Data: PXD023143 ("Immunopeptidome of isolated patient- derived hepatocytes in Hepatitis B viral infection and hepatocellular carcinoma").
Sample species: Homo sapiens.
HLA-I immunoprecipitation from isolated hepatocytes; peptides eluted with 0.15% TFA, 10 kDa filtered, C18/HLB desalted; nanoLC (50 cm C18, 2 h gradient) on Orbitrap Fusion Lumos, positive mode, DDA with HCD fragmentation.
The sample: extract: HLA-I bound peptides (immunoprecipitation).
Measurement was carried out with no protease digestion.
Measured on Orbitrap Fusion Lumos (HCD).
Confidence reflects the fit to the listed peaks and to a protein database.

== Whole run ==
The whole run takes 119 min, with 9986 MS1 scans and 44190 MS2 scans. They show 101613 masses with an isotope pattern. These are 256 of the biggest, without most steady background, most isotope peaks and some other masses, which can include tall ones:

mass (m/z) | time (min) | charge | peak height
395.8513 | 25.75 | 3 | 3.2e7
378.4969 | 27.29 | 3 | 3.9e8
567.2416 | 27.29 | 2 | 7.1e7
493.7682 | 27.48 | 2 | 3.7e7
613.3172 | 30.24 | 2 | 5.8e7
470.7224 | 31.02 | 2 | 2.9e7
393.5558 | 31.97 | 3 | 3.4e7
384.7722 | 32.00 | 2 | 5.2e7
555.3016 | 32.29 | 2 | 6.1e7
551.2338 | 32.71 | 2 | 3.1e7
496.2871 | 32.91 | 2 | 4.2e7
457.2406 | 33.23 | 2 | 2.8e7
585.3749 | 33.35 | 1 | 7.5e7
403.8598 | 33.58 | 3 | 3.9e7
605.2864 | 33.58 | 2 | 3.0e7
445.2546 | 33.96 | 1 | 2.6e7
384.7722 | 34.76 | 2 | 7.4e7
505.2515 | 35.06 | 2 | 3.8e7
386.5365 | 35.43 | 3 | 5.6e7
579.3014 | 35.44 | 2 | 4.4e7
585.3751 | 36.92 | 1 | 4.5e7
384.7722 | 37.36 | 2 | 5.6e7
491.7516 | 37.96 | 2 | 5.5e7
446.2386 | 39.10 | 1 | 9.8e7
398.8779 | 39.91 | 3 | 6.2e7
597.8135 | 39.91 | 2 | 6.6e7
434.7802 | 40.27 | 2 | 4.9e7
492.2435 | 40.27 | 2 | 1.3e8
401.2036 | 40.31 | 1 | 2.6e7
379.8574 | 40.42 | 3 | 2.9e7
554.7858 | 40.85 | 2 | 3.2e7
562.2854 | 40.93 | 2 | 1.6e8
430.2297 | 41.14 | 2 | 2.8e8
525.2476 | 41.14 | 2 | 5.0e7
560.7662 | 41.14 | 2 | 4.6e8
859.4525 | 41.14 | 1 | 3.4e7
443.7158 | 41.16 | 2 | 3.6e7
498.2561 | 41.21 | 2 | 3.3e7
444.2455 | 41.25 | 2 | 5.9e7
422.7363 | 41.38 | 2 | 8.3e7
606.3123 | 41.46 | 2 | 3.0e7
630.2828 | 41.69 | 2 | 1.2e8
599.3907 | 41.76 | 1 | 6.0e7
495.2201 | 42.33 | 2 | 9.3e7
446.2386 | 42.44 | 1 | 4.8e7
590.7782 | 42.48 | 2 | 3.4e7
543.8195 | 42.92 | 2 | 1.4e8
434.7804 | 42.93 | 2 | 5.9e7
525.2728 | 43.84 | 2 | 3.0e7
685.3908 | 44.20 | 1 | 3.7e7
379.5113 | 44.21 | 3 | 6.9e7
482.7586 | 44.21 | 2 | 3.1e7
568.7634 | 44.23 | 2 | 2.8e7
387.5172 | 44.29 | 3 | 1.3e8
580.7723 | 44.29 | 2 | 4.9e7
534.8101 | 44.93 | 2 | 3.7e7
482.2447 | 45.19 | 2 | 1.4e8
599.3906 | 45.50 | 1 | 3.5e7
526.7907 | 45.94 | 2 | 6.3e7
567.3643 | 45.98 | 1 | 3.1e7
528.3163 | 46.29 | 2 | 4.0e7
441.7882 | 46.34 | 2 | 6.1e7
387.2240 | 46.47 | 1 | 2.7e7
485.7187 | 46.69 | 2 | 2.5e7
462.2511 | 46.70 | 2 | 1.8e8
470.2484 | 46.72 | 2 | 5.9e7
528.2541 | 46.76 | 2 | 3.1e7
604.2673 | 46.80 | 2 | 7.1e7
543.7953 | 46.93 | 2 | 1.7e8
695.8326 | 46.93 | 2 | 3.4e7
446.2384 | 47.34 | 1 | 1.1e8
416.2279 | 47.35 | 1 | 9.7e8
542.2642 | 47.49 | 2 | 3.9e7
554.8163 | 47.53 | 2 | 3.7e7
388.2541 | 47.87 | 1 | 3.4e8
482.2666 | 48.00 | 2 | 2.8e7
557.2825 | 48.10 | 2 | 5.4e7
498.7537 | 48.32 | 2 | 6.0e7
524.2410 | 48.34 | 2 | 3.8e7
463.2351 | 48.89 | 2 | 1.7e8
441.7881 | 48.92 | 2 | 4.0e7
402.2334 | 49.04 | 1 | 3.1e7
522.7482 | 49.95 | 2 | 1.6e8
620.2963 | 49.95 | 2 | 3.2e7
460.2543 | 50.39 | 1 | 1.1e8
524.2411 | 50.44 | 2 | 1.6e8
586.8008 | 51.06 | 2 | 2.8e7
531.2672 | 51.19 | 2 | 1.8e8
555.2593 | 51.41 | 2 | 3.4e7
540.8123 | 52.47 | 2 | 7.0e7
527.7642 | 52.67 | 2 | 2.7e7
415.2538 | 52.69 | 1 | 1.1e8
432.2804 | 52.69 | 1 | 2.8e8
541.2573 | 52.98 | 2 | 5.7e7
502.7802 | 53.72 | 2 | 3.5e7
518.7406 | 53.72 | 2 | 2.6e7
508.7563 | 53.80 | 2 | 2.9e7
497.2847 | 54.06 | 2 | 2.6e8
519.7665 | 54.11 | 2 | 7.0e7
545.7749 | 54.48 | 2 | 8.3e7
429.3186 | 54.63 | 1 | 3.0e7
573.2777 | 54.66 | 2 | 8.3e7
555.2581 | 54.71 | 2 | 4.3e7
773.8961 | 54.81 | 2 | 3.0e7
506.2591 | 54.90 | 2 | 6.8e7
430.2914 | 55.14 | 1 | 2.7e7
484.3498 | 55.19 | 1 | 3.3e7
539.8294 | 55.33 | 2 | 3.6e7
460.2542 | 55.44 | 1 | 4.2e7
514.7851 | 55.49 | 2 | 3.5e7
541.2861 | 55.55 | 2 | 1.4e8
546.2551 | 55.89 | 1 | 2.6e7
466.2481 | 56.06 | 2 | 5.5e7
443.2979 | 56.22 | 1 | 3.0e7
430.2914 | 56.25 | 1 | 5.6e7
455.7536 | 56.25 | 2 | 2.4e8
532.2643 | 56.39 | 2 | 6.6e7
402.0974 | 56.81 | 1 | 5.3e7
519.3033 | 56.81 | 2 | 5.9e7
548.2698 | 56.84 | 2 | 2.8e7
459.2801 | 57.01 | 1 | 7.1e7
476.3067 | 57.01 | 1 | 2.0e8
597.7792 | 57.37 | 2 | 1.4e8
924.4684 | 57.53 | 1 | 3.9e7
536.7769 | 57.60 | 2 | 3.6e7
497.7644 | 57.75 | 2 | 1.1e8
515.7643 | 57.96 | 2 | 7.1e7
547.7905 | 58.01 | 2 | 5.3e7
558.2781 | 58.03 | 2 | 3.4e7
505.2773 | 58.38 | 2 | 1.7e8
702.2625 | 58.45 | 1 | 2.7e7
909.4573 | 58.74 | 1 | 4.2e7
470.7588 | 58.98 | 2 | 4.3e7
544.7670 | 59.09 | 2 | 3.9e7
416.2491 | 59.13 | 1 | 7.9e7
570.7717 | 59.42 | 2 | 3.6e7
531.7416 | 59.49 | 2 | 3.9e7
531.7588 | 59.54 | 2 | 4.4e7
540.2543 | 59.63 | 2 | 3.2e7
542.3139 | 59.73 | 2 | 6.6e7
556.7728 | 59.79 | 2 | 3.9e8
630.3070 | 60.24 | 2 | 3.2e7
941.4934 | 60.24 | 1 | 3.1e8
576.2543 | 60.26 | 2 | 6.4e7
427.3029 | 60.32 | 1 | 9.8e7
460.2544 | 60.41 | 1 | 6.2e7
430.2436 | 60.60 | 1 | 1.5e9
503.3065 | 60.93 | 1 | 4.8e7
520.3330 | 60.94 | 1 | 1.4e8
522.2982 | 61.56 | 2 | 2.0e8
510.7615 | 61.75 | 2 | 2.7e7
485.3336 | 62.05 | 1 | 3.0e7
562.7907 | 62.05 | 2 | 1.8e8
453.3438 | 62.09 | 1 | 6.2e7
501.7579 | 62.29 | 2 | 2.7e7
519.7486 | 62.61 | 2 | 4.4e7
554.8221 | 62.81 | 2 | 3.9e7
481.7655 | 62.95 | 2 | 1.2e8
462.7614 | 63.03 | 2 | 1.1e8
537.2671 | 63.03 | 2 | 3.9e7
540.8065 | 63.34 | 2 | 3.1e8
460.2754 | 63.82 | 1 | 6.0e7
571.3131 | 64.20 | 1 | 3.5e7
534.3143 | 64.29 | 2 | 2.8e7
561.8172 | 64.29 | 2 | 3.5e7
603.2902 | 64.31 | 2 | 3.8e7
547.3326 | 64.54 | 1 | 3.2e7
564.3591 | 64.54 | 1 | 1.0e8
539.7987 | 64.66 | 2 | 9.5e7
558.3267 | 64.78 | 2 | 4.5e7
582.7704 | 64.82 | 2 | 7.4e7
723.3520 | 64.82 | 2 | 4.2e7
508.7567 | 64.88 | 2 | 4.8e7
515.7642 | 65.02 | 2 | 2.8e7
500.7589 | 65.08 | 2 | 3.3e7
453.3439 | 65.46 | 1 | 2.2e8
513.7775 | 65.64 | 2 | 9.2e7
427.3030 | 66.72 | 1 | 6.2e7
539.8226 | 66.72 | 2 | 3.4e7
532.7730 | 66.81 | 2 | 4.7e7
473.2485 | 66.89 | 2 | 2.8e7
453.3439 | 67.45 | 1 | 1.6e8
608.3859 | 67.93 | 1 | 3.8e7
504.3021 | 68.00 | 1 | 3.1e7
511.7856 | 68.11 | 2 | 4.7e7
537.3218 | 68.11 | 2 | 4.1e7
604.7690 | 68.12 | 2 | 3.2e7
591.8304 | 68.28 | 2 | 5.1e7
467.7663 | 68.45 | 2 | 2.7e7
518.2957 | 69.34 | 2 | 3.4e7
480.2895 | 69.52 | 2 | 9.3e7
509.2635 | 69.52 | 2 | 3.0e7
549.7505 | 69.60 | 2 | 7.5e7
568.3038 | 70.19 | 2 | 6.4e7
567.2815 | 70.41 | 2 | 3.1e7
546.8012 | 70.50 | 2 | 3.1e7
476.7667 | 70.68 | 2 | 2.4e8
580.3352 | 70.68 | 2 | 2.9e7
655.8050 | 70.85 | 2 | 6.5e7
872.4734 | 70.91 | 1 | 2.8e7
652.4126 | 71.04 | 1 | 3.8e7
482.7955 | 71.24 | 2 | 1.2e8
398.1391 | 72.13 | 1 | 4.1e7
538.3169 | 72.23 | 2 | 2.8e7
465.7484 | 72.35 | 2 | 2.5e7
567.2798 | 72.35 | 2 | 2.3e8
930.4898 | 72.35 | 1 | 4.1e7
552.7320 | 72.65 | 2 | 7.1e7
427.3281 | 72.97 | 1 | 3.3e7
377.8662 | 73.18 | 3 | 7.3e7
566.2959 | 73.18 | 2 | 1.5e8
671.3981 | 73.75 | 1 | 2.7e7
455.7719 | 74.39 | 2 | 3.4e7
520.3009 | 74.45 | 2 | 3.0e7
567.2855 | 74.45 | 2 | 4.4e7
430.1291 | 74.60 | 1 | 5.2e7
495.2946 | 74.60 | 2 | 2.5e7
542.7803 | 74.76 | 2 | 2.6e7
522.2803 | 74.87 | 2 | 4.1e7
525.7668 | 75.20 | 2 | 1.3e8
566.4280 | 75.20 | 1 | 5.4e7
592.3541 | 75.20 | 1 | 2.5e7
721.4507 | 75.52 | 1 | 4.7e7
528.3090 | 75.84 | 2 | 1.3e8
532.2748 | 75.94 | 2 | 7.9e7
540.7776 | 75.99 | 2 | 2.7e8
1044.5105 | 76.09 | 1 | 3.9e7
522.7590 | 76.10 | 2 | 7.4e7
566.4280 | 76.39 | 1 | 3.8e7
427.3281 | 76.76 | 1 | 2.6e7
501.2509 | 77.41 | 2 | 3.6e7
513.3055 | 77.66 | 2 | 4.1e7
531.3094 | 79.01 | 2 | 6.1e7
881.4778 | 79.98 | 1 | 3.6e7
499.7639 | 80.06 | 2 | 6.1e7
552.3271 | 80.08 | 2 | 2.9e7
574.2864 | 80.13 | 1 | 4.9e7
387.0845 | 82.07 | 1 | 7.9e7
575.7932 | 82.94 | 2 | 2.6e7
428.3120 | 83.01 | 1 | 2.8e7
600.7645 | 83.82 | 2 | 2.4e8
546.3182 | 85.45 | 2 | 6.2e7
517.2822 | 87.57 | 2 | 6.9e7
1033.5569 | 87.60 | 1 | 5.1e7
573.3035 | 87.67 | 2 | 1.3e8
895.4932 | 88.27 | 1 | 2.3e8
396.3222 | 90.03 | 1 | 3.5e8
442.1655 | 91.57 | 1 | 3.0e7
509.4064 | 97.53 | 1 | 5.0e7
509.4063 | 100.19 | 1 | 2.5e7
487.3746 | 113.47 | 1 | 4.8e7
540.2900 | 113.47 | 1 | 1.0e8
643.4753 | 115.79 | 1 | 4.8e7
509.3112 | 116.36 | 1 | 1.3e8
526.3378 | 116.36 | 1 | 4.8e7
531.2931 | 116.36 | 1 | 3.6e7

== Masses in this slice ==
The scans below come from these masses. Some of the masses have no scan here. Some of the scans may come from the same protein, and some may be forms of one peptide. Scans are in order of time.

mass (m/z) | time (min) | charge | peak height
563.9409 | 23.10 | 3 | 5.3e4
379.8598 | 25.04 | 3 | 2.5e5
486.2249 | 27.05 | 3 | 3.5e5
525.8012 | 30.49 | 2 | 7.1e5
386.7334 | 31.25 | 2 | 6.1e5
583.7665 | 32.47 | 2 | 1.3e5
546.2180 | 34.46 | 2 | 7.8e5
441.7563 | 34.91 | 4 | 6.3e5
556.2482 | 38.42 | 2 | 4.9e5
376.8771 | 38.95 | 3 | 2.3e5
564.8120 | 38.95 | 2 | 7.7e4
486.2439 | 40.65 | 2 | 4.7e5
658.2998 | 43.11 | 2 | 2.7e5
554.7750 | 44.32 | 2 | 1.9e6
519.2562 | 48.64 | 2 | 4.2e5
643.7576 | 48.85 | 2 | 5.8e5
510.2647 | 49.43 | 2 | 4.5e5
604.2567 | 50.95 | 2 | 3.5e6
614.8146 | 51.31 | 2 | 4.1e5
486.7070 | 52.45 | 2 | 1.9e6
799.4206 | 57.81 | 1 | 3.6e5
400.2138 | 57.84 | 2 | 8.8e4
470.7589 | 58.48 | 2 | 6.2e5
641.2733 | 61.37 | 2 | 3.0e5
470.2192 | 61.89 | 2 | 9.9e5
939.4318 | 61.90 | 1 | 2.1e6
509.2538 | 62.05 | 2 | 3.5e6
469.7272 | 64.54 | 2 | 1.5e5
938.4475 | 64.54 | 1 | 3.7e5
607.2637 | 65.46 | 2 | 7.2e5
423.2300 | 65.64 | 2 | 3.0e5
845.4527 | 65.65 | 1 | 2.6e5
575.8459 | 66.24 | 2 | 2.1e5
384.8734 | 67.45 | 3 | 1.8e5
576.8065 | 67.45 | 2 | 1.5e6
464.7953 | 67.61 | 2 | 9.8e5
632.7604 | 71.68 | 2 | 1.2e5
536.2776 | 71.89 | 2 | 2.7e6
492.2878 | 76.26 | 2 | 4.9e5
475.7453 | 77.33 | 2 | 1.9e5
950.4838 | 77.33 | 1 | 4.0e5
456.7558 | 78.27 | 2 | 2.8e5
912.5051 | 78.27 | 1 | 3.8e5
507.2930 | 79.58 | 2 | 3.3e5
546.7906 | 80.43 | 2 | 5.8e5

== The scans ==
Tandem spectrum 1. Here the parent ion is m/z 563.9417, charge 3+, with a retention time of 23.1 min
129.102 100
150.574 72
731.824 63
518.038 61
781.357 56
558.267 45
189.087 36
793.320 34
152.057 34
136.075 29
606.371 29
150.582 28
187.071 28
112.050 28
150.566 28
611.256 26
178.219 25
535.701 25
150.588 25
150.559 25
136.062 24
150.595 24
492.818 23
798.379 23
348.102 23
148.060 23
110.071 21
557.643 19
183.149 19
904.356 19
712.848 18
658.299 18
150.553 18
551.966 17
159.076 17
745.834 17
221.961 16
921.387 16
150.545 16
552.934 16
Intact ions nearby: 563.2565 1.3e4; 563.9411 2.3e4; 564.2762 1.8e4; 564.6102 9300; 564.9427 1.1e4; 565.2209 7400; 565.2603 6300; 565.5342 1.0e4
Peptide call: KVLQHYQESDKGEE
Confidence: firm
Peak identities: y12^2 = 731.82; y13^2 = 781.36; precursor-NH3^3 = 558.27; y7 = 793.32; imm(Y) = 136.08; b5 = 606.37; y10^2 = 611.26; y1 = 148.06; imm(H) = 110.07; y8-NH3 = 904.36; y8 = 921.39

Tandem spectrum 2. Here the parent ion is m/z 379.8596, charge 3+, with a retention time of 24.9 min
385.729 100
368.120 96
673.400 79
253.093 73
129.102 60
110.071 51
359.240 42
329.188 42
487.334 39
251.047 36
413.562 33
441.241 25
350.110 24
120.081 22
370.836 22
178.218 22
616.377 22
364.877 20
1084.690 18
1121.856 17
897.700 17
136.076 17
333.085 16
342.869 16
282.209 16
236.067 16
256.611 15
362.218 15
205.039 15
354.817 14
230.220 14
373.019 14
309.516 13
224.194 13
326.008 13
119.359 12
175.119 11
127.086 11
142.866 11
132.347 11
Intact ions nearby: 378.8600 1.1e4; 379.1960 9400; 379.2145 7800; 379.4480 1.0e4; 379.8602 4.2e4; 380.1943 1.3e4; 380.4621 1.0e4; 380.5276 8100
Peptide call: DHDPGEKARL
Confidence: firm
Peak identities: y7^2 = 385.73; b3 = 368.12; y6 = 673.40; b2 = 253.09; imm(H) = 110.07; y3 = 359.24; y4 = 487.33; b3-H2O = 350.11; y5 = 616.38

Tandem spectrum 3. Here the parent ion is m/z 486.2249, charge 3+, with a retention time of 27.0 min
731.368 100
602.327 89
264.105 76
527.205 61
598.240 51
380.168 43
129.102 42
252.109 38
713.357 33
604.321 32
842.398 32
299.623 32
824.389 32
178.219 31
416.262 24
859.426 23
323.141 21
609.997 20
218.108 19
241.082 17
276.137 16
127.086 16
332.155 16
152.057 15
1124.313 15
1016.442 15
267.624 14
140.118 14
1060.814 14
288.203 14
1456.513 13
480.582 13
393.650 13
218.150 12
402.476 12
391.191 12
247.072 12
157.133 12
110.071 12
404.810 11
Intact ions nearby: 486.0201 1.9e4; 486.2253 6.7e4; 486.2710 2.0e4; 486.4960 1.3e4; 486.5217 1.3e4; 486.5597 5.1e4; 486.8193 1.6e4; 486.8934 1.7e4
Peptide call: NHQM[Oxidation]AQEDAQRL
Confidence: firm
Peak identities: y6 = 731.37; y5 = 602.33; b4^2 = 264.11; b4 = 527.21; b5 = 598.24; b3 = 380.17; b2 = 252.11; y6-H2O = 713.36; y7-NH3 = 842.40; b5^2 = 299.62; y3 = 416.26; y7 = 859.43; y2 = 288.20; imm(H) = 110.07

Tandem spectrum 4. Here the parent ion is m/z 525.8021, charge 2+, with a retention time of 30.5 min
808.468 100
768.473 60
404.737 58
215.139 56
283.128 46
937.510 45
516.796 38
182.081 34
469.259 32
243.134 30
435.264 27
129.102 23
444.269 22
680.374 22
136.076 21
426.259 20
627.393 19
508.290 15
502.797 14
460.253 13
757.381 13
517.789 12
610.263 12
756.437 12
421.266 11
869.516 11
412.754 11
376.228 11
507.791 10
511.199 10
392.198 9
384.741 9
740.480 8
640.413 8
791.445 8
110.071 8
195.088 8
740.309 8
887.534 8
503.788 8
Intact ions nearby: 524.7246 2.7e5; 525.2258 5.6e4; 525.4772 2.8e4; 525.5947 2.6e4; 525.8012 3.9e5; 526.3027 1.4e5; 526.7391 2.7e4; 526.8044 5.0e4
Peptide call: LEKRIQTY
Confidence: firm
Peak identities: y6 = 808.47; b6 = 768.47; y6^2 = 404.74; a2 = 215.14; y2 = 283.13; y7 = 937.51; precursor-H2O^2 = 516.80; y1 = 182.08; y7^2 = 469.26; b2 = 243.13; b7^2 = 435.26; y5 = 680.37; imm(Y) = 136.08; b7-H2O^2 = 426.26; y7-H2O^2 = 460.25; b7 = 869.52; b6-NH3^2 = 376.23; b6^2 = 384.74; a6 = 740.48; b5 = 640.41; y6-NH3 = 791.45

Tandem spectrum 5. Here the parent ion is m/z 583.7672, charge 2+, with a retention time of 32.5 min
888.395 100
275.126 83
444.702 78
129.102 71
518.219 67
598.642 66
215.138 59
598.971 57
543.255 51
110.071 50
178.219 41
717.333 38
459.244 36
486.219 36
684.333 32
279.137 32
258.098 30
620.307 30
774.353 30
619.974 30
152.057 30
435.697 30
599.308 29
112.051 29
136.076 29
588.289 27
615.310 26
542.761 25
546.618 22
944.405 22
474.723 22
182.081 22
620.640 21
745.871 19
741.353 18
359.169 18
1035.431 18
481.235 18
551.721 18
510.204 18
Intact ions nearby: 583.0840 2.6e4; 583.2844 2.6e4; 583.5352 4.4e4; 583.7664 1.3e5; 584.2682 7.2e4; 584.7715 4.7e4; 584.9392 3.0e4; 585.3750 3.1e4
Peptide call: HHALEEGNM[Oxidation]L
Confidence: firm
Peak identities: b8 = 888.40; b2 = 275.13; b8^2 = 444.70; b9^2 = 518.22; y2-CH4SO = 215.14; imm(H) = 110.07; b6 = 717.33; b4 = 459.24; y2 = 279.14; b7 = 774.35; b8-H2O^2 = 435.70; b5 = 588.29; b6^2 = 359.17; b9 = 1035.43

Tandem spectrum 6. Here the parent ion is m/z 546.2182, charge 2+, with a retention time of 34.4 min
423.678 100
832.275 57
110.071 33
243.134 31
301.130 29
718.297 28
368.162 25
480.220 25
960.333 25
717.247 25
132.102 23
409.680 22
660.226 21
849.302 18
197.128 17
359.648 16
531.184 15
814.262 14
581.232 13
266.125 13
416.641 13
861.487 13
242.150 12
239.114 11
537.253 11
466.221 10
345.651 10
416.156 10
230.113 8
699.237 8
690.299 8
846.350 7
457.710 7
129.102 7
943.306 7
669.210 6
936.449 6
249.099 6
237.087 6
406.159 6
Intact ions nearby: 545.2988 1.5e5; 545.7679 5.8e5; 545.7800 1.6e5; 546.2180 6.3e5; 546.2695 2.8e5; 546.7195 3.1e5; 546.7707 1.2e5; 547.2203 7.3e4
Peptide call: YHDDEGDQL
Confidence: firm
Peak identities: b7 = 832.28; imm(H) = 110.07; y2-NH3 = 243.13; b2 = 301.13; b8 = 960.33; b6 = 717.25; y1 = 132.10; b5 = 660.23; b4 = 531.18; b7-H2O = 814.26; b7^2 = 416.64; y2-H2O = 242.15; b3 = 416.16; b6-H2O = 699.24; b8-NH3 = 943.31

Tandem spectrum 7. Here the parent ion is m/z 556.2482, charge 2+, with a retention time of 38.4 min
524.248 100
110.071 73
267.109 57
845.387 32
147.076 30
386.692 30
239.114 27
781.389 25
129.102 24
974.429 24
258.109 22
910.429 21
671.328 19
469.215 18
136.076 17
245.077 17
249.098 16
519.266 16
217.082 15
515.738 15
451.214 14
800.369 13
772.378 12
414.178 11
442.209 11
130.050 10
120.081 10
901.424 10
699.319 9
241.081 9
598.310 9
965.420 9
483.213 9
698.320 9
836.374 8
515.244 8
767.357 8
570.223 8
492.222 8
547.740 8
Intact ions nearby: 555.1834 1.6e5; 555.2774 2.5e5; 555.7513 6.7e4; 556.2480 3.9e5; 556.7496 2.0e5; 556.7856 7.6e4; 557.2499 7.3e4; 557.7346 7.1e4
Peptide call: HEFKFM[Oxidation]EQ
Confidence: firm
Peak identities: precursor-CH4SO^2 = 524.25; imm(H) = 110.07; b2 = 267.11; y6 = 845.39; y1 = 147.08; a2 = 239.11; y6-CH4SO = 781.39; y7 = 974.43; y2-H2O = 258.11; y7-CH4SO = 910.43; b5-H2O = 671.33; b2-H2O = 249.10; b6-CH4SO = 772.38; b3 = 414.18; y1-NH3 = 130.05; imm(F) = 120.08; b7-CH4SO = 901.42; b7 = 965.42; b7^2 = 483.21; y5 = 698.32; b6 = 836.37; y4 = 570.22; precursor-NH3^2 = 547.74

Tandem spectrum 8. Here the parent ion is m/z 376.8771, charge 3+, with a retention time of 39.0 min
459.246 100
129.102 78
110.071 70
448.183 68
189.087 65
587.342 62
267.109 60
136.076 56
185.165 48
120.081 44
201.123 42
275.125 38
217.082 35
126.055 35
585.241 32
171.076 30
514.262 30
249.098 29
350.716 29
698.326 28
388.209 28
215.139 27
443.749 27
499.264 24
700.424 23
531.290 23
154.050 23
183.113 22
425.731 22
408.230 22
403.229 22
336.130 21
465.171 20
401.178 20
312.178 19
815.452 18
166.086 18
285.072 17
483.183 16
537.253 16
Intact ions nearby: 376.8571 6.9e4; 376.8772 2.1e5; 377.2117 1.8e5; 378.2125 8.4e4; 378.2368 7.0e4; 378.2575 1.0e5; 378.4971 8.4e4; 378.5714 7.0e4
Peptide call: LEADLKHRF
Confidence: firm
Peak identities: y3 = 459.25; imm(H) = 110.07; y4 = 587.34; imm(F) = 120.08; y5^2 = 350.72; a2 = 215.14; y7^2 = 443.75; y8-H2O^2 = 499.26; y5 = 700.42; y6^2 = 408.23; y6 = 815.45; y1 = 166.09

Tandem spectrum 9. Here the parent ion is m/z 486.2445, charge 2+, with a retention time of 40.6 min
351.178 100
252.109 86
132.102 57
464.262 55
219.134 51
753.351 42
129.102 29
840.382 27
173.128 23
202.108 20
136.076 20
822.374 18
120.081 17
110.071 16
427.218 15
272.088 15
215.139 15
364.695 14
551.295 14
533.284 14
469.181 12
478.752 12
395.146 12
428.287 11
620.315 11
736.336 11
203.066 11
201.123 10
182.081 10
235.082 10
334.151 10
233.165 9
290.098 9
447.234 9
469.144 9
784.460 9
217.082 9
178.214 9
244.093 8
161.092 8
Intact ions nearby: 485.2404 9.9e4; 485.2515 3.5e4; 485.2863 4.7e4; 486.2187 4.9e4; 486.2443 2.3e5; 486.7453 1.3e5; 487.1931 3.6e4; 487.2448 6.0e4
Peptide call: NHVISSDSI
Confidence: firm
Peak identities: b3 = 351.18; b2 = 252.11; y1 = 132.10; b4 = 464.26; y2 = 219.13; b7 = 753.35; b8 = 840.38; b8-H2O = 822.37; imm(H) = 110.07; int. SSD-H2O = 272.09; b5 = 551.30; b5-H2O = 533.28; b6-H2O = 620.32; int. SD = 203.07; y2-H2O = 201.12; b2-NH3 = 235.08; b3-NH3 = 334.15; int. SSD = 290.10; b4-NH3 = 447.23

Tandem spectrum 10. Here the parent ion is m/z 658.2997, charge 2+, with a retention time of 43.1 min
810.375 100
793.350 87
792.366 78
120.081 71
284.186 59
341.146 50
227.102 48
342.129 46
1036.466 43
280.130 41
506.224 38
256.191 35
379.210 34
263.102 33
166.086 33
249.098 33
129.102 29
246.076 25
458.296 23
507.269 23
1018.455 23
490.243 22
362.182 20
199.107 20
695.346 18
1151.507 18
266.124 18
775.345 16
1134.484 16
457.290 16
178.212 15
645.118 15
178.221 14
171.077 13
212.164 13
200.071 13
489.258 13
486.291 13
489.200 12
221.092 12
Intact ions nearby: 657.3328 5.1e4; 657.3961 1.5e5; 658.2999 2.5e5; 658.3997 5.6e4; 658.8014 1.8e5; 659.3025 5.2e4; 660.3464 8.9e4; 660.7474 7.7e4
Peptide call: QHIQTSDPENF
Confidence: firm
Peak identities: b7 = 810.38; b7-NH3 = 793.35; b7-H2O = 792.37; imm(F) = 120.08; int. PEN = 341.15; int. PE = 227.10; int. DPE = 342.13; b9 = 1036.47; y2 = 280.13; y4 = 506.22; b3 = 379.21; y2-NH3 = 263.10; y1 = 166.09; b2-NH3 = 249.10; b4 = 507.27; b9-H2O = 1018.46; b4-NH3 = 490.24; b3-NH3 = 362.18; int. PE-CO = 199.11; b6 = 695.35; b2 = 266.12; b4-H2O = 489.26; y4-NH3 = 489.20

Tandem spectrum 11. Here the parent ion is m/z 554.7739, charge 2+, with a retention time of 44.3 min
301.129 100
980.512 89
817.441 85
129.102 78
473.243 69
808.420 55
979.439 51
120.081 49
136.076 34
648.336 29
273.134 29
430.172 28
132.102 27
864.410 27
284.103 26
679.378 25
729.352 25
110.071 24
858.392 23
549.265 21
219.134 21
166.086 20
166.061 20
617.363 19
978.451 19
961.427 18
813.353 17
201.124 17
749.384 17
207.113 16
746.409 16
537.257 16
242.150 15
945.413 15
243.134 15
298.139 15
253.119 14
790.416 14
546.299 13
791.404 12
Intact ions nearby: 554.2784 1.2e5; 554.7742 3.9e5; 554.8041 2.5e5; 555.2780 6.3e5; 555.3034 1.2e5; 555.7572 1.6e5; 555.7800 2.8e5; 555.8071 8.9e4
Peptide call: YHEGKSFQL
Confidence: firm
Peak identities: b2 = 301.13; y8^2 = 473.24; y7 = 808.42; imm(F) = 120.08; imm(Y) = 136.08; a2 = 273.13; b3 = 430.17; y1 = 132.10; y6 = 679.38; imm(H) = 110.07; y2-H2O = 242.15; y2-NH3 = 243.13; y7-H2O = 790.42

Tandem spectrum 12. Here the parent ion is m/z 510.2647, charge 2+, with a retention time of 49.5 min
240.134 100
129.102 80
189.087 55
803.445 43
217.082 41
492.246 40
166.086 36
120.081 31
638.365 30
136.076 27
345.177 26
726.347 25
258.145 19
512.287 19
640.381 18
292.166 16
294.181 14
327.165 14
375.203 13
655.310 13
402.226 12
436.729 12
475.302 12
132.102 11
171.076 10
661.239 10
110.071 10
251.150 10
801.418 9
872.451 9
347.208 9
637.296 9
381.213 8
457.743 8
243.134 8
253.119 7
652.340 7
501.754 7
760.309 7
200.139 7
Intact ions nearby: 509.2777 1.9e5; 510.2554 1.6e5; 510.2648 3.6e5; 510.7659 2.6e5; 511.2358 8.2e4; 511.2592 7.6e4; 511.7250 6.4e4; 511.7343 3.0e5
Peptide call: SEYKFAKF
Confidence: firm
Peak identities: a2 = 189.09; y6 = 803.45; b2 = 217.08; y1 = 166.09; imm(F) = 120.08; imm(Y) = 136.08; b6 = 726.35; y4 = 512.29; y5 = 640.38; int. YK = 292.17; y2 = 294.18; b5 = 655.31; y6^2 = 402.23; int. KFAK = 475.30; y3-H2O = 347.21; b5-H2O = 637.30; y7-H2O^2 = 457.74; precursor-NH3^2 = 501.75; int. AK = 200.14

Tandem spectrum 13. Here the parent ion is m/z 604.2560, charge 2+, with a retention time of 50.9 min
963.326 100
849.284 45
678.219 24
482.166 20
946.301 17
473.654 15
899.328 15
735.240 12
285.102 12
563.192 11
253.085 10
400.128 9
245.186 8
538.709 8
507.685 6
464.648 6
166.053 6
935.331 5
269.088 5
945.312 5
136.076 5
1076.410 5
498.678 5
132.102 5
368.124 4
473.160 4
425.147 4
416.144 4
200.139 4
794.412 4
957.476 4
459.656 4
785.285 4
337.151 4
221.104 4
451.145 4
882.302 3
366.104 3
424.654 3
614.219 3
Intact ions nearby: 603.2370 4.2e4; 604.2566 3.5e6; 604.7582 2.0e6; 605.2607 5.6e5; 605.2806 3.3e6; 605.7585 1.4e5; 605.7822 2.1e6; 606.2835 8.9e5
Peptide call: M[Oxidation]HDYDGNNLL
Confidence: firm
Peak identities: b8 = 963.33; b7 = 849.28; b5 = 678.22; b8^2 = 482.17; b8-NH3 = 946.30; b8-NH3^2 = 473.65; b8-CH4SO = 899.33; b6 = 735.24; b2 = 285.10; b4 = 563.19; b3 = 400.13; y2 = 245.19; b9^2 = 538.71; a8 = 935.33; b8-H2O = 945.31; imm(Y) = 136.08; b9 = 1076.41; y1 = 132.10; b6^2 = 368.12; b8-H2O^2 = 473.16; b7^2 = 425.15; b7-H2O^2 = 416.14; b7-CH4SO = 785.29; b2-CH4SO = 221.10; int. DYDG = 451.15; b5-CH4SO = 614.22

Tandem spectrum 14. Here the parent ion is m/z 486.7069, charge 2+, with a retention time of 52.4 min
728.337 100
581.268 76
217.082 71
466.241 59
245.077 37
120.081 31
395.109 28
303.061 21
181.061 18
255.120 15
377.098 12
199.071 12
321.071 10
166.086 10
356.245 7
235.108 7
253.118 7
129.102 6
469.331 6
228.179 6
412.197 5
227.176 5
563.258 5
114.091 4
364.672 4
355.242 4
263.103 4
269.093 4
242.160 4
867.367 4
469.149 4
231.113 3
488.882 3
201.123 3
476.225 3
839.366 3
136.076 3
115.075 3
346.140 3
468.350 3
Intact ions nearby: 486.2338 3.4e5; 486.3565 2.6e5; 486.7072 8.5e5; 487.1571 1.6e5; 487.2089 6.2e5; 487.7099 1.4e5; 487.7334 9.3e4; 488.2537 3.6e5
Peptide call: DEFDGRSF
Confidence: firm
Peak identities: y6 = 728.34; y5 = 581.27; a2 = 217.08; y4 = 466.24; b2 = 245.08; imm(F) = 120.08; y1 = 166.09; y2-H2O = 235.11; y2 = 253.12; y5-H2O = 563.26; y6^2 = 364.67; int. FD = 263.10; int. FDGR = 476.23; y7-H2O = 839.37

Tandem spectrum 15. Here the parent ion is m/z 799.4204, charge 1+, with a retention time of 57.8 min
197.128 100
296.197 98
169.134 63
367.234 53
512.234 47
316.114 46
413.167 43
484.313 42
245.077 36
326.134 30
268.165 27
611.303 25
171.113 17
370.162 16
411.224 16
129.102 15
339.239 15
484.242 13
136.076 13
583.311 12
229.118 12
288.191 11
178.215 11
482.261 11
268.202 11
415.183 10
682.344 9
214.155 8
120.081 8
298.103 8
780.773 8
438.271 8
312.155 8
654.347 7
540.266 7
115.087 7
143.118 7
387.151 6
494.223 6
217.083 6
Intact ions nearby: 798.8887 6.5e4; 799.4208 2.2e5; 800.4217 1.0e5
Peptide call: DEAPVVAV
Confidence: firm
Peak identities: int. PVV = 296.20; int. APVV = 367.23; b5 = 512.23; b3 = 316.11; b4 = 413.17; y5 = 484.31; b2 = 245.08; int. APV = 268.17; b6 = 611.30; y2-H2O = 171.11; a5 = 484.24; a6 = 583.31; y3 = 288.19; b7 = 682.34; a7 = 654.35; b5-H2O = 494.22; a2 = 217.08

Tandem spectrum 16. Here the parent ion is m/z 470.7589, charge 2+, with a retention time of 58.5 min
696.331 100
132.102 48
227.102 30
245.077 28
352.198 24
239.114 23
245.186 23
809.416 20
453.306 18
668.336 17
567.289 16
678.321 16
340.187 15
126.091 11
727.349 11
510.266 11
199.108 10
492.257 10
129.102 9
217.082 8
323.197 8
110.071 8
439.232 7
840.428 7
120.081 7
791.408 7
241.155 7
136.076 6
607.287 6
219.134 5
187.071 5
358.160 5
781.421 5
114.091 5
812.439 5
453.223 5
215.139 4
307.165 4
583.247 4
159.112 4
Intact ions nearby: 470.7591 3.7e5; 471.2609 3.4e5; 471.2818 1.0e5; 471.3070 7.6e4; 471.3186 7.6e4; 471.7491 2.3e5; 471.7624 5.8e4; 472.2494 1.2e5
Peptide call: THLSAGELL
Confidence: firm
Peak identities: b7 = 696.33; y1 = 132.10; b3 = 352.20; b2 = 239.11; y2 = 245.19; b8 = 809.42; a7 = 668.34; b6 = 567.29; b7-H2O = 678.32; b5 = 510.27; b5-H2O = 492.26; imm(H) = 110.07; b4 = 439.23; b8-H2O = 791.41; int. GE = 187.07; a8 = 781.42; y1-H2O = 114.09

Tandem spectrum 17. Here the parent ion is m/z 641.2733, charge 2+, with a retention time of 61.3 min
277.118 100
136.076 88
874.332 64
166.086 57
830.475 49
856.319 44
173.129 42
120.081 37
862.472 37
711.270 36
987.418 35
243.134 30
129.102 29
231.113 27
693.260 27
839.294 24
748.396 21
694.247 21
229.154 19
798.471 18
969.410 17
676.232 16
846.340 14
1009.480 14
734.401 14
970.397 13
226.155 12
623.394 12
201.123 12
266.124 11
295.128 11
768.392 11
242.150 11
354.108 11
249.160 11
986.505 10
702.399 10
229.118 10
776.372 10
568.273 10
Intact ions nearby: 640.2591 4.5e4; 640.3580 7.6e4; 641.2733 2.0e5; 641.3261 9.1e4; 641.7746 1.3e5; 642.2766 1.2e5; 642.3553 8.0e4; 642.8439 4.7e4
Peptide call: QHEDNSYIEF
Confidence: firm
Peak identities: y2-H2O = 277.12; imm(Y) = 136.08; b7 = 874.33; y1 = 166.09; b7-H2O = 856.32; imm(F) = 120.08; b6 = 711.27; b8 = 987.42; int. IE = 243.13; b6-H2O = 693.26; b6-NH3 = 694.25; b8-H2O = 969.41; a7 = 846.34; b8-NH3 = 970.40; b2 = 266.12; y2 = 295.13

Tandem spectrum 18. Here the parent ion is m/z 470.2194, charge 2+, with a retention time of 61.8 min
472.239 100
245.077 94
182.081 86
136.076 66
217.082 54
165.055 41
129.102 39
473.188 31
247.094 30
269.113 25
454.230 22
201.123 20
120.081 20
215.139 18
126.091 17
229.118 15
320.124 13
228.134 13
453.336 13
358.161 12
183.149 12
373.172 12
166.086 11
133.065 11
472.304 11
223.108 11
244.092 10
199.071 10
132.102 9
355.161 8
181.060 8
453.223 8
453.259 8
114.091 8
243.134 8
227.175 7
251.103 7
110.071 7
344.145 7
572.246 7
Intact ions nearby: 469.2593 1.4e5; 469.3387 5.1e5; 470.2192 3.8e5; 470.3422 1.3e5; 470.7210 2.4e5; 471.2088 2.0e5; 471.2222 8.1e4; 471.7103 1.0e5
Peptide call: EDEVVVSY
Confidence: good
Peak identities: b2 = 245.08; y1 = 182.08; imm(Y) = 136.08; a2 = 217.08; b4 = 473.19; y2 = 269.11; int. EV-CO = 201.12; int. EV = 229.12; y2-H2O = 251.10; int. DEV = 344.15

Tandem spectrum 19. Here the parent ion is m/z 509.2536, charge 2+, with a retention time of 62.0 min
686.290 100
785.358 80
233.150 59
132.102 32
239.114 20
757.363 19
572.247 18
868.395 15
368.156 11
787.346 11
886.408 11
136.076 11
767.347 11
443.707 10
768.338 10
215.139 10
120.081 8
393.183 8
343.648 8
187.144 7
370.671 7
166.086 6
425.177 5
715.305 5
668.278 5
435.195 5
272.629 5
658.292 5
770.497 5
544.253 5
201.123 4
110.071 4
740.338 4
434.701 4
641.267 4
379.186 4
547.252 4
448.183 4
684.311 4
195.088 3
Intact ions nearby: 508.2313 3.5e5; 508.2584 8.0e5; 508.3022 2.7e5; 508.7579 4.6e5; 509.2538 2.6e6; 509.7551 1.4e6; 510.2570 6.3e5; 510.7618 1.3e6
Peptide call: THEGFNVTL
Confidence: firm
Peak identities: b6 = 686.29; b7 = 785.36; y2 = 233.15; y1 = 132.10; b2 = 239.11; a7 = 757.36; b5 = 572.25; b8-H2O = 868.40; b3 = 368.16; b8 = 886.41; b7-H2O = 767.35; b8^2 = 443.71; b7-NH3 = 768.34; y2-H2O = 215.14; imm(F) = 120.08; b7^2 = 393.18; b6^2 = 343.65; b4 = 425.18; b6-H2O = 668.28; b8-NH3^2 = 435.20; a6 = 658.29; a5 = 544.25; int. VT = 201.12; imm(H) = 110.07; b8-H2O^2 = 434.70; int. EGFN = 448.18

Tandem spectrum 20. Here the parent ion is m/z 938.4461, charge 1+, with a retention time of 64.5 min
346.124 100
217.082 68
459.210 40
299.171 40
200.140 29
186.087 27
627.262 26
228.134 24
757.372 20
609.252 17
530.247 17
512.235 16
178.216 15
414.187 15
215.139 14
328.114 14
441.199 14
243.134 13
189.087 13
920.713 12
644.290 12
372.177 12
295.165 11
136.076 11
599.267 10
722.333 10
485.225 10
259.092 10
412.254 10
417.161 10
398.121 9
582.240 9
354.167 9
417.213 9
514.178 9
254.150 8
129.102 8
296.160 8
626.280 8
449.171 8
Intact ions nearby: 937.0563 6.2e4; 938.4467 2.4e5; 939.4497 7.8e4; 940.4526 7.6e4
Peptide call: SEELANLY
Confidence: firm
Peak identities: b3 = 346.12; b2 = 217.08; b4 = 459.21; int. LAN = 299.17; int. NL-CO = 200.14; int. AN = 186.09; b6-NH3 = 627.26; int. NL = 228.13; b7 = 757.37; b5 = 530.25; b5-H2O = 512.24; int. EL-CO = 215.14; b4-H2O = 441.20; int. EL = 243.13; a2 = 189.09; b6 = 644.29; int. EEL = 372.18; y2 = 295.17; imm(Y) = 136.08; int. EE = 259.09; int. LANL = 412.25; int. EEL-H2O = 354.17; b6-H2O = 626.28

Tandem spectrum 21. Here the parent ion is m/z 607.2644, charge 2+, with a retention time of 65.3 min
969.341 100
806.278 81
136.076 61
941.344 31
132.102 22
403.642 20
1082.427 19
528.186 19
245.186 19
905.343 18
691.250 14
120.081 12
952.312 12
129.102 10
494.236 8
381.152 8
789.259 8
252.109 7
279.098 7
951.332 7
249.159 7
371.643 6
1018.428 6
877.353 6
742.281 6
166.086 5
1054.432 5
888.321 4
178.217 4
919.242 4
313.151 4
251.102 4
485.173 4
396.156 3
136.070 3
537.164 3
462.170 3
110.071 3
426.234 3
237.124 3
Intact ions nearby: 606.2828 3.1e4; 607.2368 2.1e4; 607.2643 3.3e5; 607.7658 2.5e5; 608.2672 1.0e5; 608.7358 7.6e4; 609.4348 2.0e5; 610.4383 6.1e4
Peptide call: NHEM[Oxidation]YDYLL
Confidence: firm
Peak identities: b7 = 969.34; b6 = 806.28; imm(Y) = 136.08; a7 = 941.34; y1 = 132.10; b6^2 = 403.64; b8 = 1082.43; b4 = 528.19; y2 = 245.19; b7-CH4SO = 905.34; b5 = 691.25; b7-NH3 = 952.31; b3 = 381.15; b2 = 252.11; int. YD = 279.10; b7-H2O = 951.33; b8-CH4SO = 1018.43; b6-CH4SO = 742.28; a8 = 1054.43; int. YD-CO = 251.10; b7^2 = 485.17; imm(H) = 110.07

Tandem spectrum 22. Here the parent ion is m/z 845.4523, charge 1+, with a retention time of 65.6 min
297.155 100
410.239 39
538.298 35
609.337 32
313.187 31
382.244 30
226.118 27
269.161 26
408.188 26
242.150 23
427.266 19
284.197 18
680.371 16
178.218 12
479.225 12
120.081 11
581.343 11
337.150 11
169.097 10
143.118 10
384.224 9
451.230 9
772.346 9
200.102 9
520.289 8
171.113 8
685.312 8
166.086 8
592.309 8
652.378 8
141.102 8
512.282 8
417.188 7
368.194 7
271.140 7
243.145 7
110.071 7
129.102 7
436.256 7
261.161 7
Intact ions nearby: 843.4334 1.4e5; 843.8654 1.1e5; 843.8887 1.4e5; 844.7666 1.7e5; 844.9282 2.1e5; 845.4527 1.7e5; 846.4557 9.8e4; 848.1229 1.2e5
Peptide call: PAGALQAAF
Confidence: firm
Peak identities: b4 = 297.16; b5 = 410.24; b6 = 538.30; b7 = 609.34; int. ALQ = 313.19; a5 = 382.24; b3 = 226.12; a4 = 269.16; int. LQ = 242.15; b8 = 680.37; imm(F) = 120.08; a7 = 581.34; b2 = 169.10; int. ALQA = 384.22; int. QA = 200.10; b6-H2O = 520.29; y1 = 166.09; b7-NH3 = 592.31; a8 = 652.38; a2 = 141.10; int. QAA = 271.14

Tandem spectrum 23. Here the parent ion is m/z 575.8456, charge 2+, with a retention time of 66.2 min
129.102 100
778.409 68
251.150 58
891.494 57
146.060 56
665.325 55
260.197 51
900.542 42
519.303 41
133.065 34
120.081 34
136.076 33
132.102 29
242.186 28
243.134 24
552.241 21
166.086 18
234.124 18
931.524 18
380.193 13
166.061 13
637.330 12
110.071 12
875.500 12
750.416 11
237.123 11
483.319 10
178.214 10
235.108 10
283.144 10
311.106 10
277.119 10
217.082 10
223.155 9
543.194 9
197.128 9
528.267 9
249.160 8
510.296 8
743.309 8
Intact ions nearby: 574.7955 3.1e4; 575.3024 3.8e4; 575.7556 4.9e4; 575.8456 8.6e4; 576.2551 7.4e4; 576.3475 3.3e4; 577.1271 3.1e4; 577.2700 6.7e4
Peptide call: LHEGDIILKI
Confidence: firm
Peak identities: b7 = 778.41; b2 = 251.15; b8 = 891.49; b6 = 665.33; y2 = 260.20; y8 = 900.54; y9^2 = 519.30; y1 = 132.10; y2-H2O = 242.19; b5 = 552.24; b3 = 380.19; a6 = 637.33; imm(H) = 110.07; a7 = 750.42; a2 = 223.16; b9^2 = 510.30

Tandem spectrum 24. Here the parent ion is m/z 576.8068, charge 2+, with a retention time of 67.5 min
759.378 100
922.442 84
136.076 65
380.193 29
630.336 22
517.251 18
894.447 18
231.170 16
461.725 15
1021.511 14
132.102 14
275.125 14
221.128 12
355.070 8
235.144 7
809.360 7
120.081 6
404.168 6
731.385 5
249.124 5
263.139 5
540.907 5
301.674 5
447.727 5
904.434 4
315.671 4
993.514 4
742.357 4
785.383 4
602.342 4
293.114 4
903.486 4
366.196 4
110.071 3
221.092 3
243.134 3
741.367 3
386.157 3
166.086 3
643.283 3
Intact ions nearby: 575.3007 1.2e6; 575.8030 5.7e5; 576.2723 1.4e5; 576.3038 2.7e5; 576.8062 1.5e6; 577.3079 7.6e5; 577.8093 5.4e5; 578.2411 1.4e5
Peptide call: HHELIEYVI
Confidence: firm
Peak identities: b6 = 759.38; b7 = 922.44; imm(Y) = 136.08; b6^2 = 380.19; b5 = 630.34; b4 = 517.25; a7 = 894.45; y2 = 231.17; b7^2 = 461.73; b8 = 1021.51; y1 = 132.10; b2 = 275.13; int. YV-CO = 235.14; b3 = 404.17; a6 = 731.39; int. YV = 263.14; b7-H2O = 904.43; b5^2 = 315.67; a8 = 993.51; a5 = 602.34; int. EY = 293.11; imm(H) = 110.07; int. EL = 243.13; b6-H2O = 741.37; b3-H2O = 386.16

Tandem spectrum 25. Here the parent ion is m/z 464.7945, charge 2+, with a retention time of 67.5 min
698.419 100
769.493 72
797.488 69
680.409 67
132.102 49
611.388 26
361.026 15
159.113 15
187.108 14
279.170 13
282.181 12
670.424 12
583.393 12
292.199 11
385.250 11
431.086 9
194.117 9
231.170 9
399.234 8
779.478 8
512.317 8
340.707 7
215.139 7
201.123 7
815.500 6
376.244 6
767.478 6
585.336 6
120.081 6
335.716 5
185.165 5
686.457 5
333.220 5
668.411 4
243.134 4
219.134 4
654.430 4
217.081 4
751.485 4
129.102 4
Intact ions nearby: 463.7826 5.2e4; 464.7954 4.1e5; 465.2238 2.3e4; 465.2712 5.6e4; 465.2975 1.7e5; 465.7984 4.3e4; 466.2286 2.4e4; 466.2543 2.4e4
Peptide call: LERLVSVL
Confidence: firm
Peak identities: b6 = 698.42; a7 = 769.49; b7 = 797.49; b6-H2O = 680.41; y1 = 132.10; b5 = 611.39; int. VS-CO = 159.11; int. VS = 187.11; a6 = 670.42; a5 = 583.39; y2 = 231.17; b3 = 399.23; b7-H2O = 779.48; b4 = 512.32; b6-H2O^2 = 340.71; a2 = 215.14; y7 = 815.50; y6 = 686.46; b2 = 243.13

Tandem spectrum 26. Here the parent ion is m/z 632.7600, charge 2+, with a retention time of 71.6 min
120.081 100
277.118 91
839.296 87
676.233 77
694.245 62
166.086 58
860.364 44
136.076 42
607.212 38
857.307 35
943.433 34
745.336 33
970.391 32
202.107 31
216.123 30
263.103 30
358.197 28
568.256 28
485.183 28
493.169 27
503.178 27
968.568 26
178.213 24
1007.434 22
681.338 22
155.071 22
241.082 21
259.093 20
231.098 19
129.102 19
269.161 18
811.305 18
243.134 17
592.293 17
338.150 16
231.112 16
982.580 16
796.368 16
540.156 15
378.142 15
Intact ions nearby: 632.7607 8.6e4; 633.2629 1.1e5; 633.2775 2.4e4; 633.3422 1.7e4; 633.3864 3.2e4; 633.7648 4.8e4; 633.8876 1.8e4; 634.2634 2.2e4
Relative to scan 17, the neutral mass is about 17.03 Da lighter. The peaks in common include that scan's y1. Shifted by that mass: scan 17's b6 to 694.25, b7 to 857.31, b8 to 970.39.
Peptide call: [Gln->pyro-Glu]-QHEDNSYIEF
Confidence: firm
Peak identities: imm(F) = 120.08; y2-H2O = 277.12; b7-H2O = 839.30; b6-H2O = 676.23; b6 = 694.25; y1 = 166.09; imm(Y) = 136.08; b5 = 607.21; b7 = 857.31; b8 = 970.39; b4 = 493.17; int. IE = 243.13; b3 = 378.14

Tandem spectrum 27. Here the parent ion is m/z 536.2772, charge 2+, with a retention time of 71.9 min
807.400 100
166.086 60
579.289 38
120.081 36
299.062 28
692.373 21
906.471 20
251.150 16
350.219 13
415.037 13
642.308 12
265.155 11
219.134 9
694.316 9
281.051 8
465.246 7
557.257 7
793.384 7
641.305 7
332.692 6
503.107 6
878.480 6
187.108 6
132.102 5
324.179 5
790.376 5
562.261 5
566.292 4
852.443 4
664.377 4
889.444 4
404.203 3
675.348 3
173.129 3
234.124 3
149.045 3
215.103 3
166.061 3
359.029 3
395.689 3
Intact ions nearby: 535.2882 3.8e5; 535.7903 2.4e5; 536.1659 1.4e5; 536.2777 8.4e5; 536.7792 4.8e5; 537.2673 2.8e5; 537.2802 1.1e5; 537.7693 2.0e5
Peptide call: IHVDNIDVF
Confidence: firm
Peak identities: b7 = 807.40; y1 = 166.09; b5 = 579.29; imm(F) = 120.08; b6 = 692.37; b8 = 906.47; b2 = 251.15; b3 = 350.22; y2 = 265.16; b4 = 465.25; int. VD-CO = 187.11; b7-NH3 = 790.38; b5-NH3 = 562.26; a6 = 664.38; b8-NH3 = 889.44; b7^2 = 404.20; b6-NH3 = 675.35; int. VD = 215.10; b7-NH3^2 = 395.69

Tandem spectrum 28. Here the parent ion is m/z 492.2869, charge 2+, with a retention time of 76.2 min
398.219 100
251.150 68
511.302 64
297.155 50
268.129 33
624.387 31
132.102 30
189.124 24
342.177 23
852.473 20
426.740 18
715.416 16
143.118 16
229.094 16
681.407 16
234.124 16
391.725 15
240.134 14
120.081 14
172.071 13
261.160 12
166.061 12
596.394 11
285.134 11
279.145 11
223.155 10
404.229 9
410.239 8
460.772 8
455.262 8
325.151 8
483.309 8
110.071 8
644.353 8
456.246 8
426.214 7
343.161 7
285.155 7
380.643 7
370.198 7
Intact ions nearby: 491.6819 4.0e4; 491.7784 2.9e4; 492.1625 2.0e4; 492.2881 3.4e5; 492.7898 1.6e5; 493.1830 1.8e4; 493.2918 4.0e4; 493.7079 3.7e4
Peptide call: LHFIIGNGI
Confidence: firm
Peak identities: b3 = 398.22; b2 = 251.15; b4 = 511.30; b5 = 624.39; y1 = 132.10; y2 = 189.12; y4-H2O = 342.18; b8 = 852.47; b8^2 = 426.74; int. GNG = 229.09; b6 = 681.41; imm(F) = 120.08; int. GN = 172.07; int. FI = 261.16; a5 = 596.39; int. HF = 285.13; a2 = 223.16; a4 = 483.31; imm(H) = 110.07; y5-NH3 = 456.25; y4-NH3 = 343.16; y3-H2O = 285.16

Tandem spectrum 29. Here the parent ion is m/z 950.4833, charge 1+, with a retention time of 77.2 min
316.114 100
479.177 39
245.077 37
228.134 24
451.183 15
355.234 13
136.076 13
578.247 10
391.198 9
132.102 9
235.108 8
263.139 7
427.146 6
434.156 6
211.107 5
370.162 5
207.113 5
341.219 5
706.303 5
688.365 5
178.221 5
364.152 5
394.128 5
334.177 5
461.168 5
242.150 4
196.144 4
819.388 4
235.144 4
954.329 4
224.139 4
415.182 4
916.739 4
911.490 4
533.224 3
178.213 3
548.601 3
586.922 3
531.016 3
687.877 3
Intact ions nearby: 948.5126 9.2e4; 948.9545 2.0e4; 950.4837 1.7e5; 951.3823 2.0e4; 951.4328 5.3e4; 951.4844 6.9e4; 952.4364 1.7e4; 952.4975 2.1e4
Peptide call: DEAYVQIL
Confidence: firm
Peak identities: b3 = 316.11; b4 = 479.18; b2 = 245.08; int. VQ = 228.13; a4 = 451.18; y3-H2O = 355.23; imm(Y) = 136.08; b5 = 578.25; int. YVQ = 391.20; y1 = 132.10; int. AY = 235.11; int. YV = 263.14; int. AY-CO = 207.11; int. VQI = 341.22; b6 = 706.30; int. EAY = 364.15; int. AYV = 334.18; b4-H2O = 461.17; int. QI = 242.15; b7 = 819.39; int. YV-CO = 235.14

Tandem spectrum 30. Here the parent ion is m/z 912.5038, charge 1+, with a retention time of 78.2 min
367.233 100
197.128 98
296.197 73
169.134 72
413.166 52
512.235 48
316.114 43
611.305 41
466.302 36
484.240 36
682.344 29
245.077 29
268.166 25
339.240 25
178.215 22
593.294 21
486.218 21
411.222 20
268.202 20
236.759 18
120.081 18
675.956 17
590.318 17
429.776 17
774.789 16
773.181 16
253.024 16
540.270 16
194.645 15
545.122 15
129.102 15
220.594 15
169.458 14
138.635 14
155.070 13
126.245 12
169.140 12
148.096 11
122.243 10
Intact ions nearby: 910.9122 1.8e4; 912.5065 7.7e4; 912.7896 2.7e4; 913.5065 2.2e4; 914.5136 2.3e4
Relative to scan 15, this peptide measures about 113.08 Da heavier. The peaks in common include scan 15's b2, b3, b4, b5, b6 and b7.
Peptide call: DEAPVVAVL
Confidence: firm
Peak identities: int. APVV = 367.23; int. PVV = 296.20; b4 = 413.17; b5 = 512.24; b3 = 316.11; b6 = 611.31; int. PVVAV = 466.30; a5 = 484.24; b7 = 682.34; b2 = 245.08; int. APV = 268.17; b6-H2O = 593.29

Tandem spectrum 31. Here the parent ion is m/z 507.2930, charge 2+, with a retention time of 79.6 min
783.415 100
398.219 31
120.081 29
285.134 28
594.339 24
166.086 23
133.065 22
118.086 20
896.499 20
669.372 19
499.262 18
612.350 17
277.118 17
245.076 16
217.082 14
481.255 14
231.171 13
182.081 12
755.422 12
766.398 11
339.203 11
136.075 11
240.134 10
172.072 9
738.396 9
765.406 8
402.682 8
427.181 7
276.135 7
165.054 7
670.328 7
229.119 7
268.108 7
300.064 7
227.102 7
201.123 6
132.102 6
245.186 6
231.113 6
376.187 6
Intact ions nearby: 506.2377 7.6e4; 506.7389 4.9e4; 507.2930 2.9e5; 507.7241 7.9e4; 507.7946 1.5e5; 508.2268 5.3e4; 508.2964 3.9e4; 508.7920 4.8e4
Peptide call: FHITIGNLV
Confidence: firm
Peak identities: b7 = 783.42; b3 = 398.22; imm(F) = 120.08; b2 = 285.13; b5-H2O = 594.34; y1 = 118.09; b8 = 896.50; b6 = 669.37; b4 = 499.26; b5 = 612.35; b4-H2O = 481.26; y2 = 231.17; a7 = 755.42; int. GN = 172.07; b7-H2O = 765.41

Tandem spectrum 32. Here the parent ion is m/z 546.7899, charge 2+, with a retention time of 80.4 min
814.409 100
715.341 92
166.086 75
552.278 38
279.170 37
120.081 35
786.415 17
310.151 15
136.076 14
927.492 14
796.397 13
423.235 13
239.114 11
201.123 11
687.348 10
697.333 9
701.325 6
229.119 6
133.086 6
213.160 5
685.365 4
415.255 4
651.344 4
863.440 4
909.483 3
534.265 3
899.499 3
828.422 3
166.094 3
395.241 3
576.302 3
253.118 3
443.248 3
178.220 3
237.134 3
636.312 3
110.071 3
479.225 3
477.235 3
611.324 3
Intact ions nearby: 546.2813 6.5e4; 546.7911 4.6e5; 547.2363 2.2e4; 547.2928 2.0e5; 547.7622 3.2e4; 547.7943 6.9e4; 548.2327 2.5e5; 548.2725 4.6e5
Peptide call: THALEYVLF
Confidence: firm
Peak identities: b7 = 814.41; b6 = 715.34; y1 = 166.09; b5 = 552.28; y2 = 279.17; imm(F) = 120.08; a7 = 786.42; b3 = 310.15; imm(Y) = 136.08; b8 = 927.49; b7-H2O = 796.40; b4 = 423.24; b2 = 239.11; a6 = 687.35; b6-H2O = 697.33; int. VL = 213.16; b8-H2O = 909.48; b5-H2O = 534.27; a8 = 899.50; a4 = 395.24; imm(H) = 110.07; int. ALEY = 477.24

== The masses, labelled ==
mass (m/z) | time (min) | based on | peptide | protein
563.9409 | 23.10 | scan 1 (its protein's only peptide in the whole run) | KVLQHYQESDKGEE | MTCH2 (rests on one peptide)
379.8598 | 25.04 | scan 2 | DHDPGEKARL | PTPRK
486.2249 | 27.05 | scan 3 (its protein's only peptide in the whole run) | NHQM[Oxidation]AQEDAQRL | ANXA7 (rests on one peptide)
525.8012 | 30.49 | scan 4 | LEKRIQTY | CMPK1
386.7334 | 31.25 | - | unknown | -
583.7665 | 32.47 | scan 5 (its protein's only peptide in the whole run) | HHALEEGNM[Oxidation]L | ARMC2 (rests on one peptide)
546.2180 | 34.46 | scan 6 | YHDDEGDQL | MYO7A
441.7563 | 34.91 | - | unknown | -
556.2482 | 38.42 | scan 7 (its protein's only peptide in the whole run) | HEFKFM[Oxidation]EQ | VPS50 (rests on one peptide)
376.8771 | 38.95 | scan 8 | LEADLKHRF | PLA2G4C
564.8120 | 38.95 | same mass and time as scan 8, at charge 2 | LEADLKHRF | PLA2G4C
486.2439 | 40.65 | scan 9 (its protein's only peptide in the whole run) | NHVISSDSI | ALMS1 (rests on one peptide)
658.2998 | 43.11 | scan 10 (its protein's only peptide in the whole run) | QHIQTSDPENF | USP47 (rests on one peptide)
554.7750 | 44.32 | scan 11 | YHEGKSFQL | RASSF4
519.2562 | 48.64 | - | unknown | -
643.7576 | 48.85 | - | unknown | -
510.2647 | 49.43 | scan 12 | SEYKFAKF | MYO7A
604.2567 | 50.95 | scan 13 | M[Oxidation]HDYDGNNLL | MCFD2
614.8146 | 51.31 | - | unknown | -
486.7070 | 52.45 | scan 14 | DEFDGRSF | TJP2
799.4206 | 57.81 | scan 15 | DEAPVVAV | PLA2G4C
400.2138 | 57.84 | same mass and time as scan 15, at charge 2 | DEAPVVAV | PLA2G4C
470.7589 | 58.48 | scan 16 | THLSAGELL | CMPK1
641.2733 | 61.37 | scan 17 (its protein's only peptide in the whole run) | QHEDNSYIEF | MYO9A (rests on one peptide)
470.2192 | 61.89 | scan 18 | EDEVVVSY | MDN1
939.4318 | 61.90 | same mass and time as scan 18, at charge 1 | EDEVVVSY | MDN1
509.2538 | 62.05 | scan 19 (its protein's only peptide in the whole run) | THEGFNVTL | SLC9A8 (rests on one peptide)
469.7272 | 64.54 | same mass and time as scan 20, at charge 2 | SEELANLY | BICD2
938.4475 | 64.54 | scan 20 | SEELANLY | BICD2
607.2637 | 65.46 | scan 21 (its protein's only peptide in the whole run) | NHEM[Oxidation]YDYLL | MERTK (rests on one peptide)
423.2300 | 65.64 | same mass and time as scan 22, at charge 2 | PAGALQAAF | TAPBP
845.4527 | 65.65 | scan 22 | PAGALQAAF | TAPBP
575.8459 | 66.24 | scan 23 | LHEGDIILKI | TJP2
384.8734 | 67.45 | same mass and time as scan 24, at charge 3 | HHELIEYVI | AMDHD1
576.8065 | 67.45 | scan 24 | HHELIEYVI | AMDHD1
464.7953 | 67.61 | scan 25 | LERLVSVL | AARS1
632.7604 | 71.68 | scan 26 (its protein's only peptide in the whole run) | [Gln->pyro-Glu]-QHEDNSYIEF | MYO9A (rests on one peptide)
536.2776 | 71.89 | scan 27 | IHVDNIDVF | AMDHD1
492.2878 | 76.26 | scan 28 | LHFIIGNGI | MYO7A
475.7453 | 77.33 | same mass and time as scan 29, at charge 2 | DEAYVQIL | MYO7A
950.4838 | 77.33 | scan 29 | DEAYVQIL | MYO7A
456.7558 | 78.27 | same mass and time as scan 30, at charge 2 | DEAPVVAVL | PLA2G4C
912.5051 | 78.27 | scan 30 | DEAPVVAVL | PLA2G4C
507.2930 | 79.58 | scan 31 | FHITIGNLV | MYO7A
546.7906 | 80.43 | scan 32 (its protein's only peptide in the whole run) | THALEYVLF | ABRAXAS2 (rests on one peptide)

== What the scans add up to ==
- Scans 4 and 16: 2 peptides of UMP-CMP kinase (CMPK1, P30085). These scans cover residues 30-38 and 148-155 of its 196 residues.
- Scans 6, 12, 28, 29 and 31: 5 peptides of Unconventional myosin-VIIa (MYO7A, Q13402). These scans cover residues 997-1004, 1028-1036, 1154-1162, 1811-1818 and 2167-2175 of its 2215 residues.
- Scans 8, 15 and 30: 3 peptides of Cytosolic phospholipase A2 gamma (PLA2G4C, Q9UP65). These scans cover residues 39-47 and 101-109 of its 541 residues.
- Scans 14 and 23: 2 peptides of Tight junction protein 2 (TJP2, Q9UDY2). These scans cover residues 144-151 and 344-353 of its 1190 residues.
- Scans 24 and 27: 2 peptides of Probable imidazolonepropionase (AMDHD1, Q96NU7). These scans cover residues 224-232 and 409-417 of its 426 residues.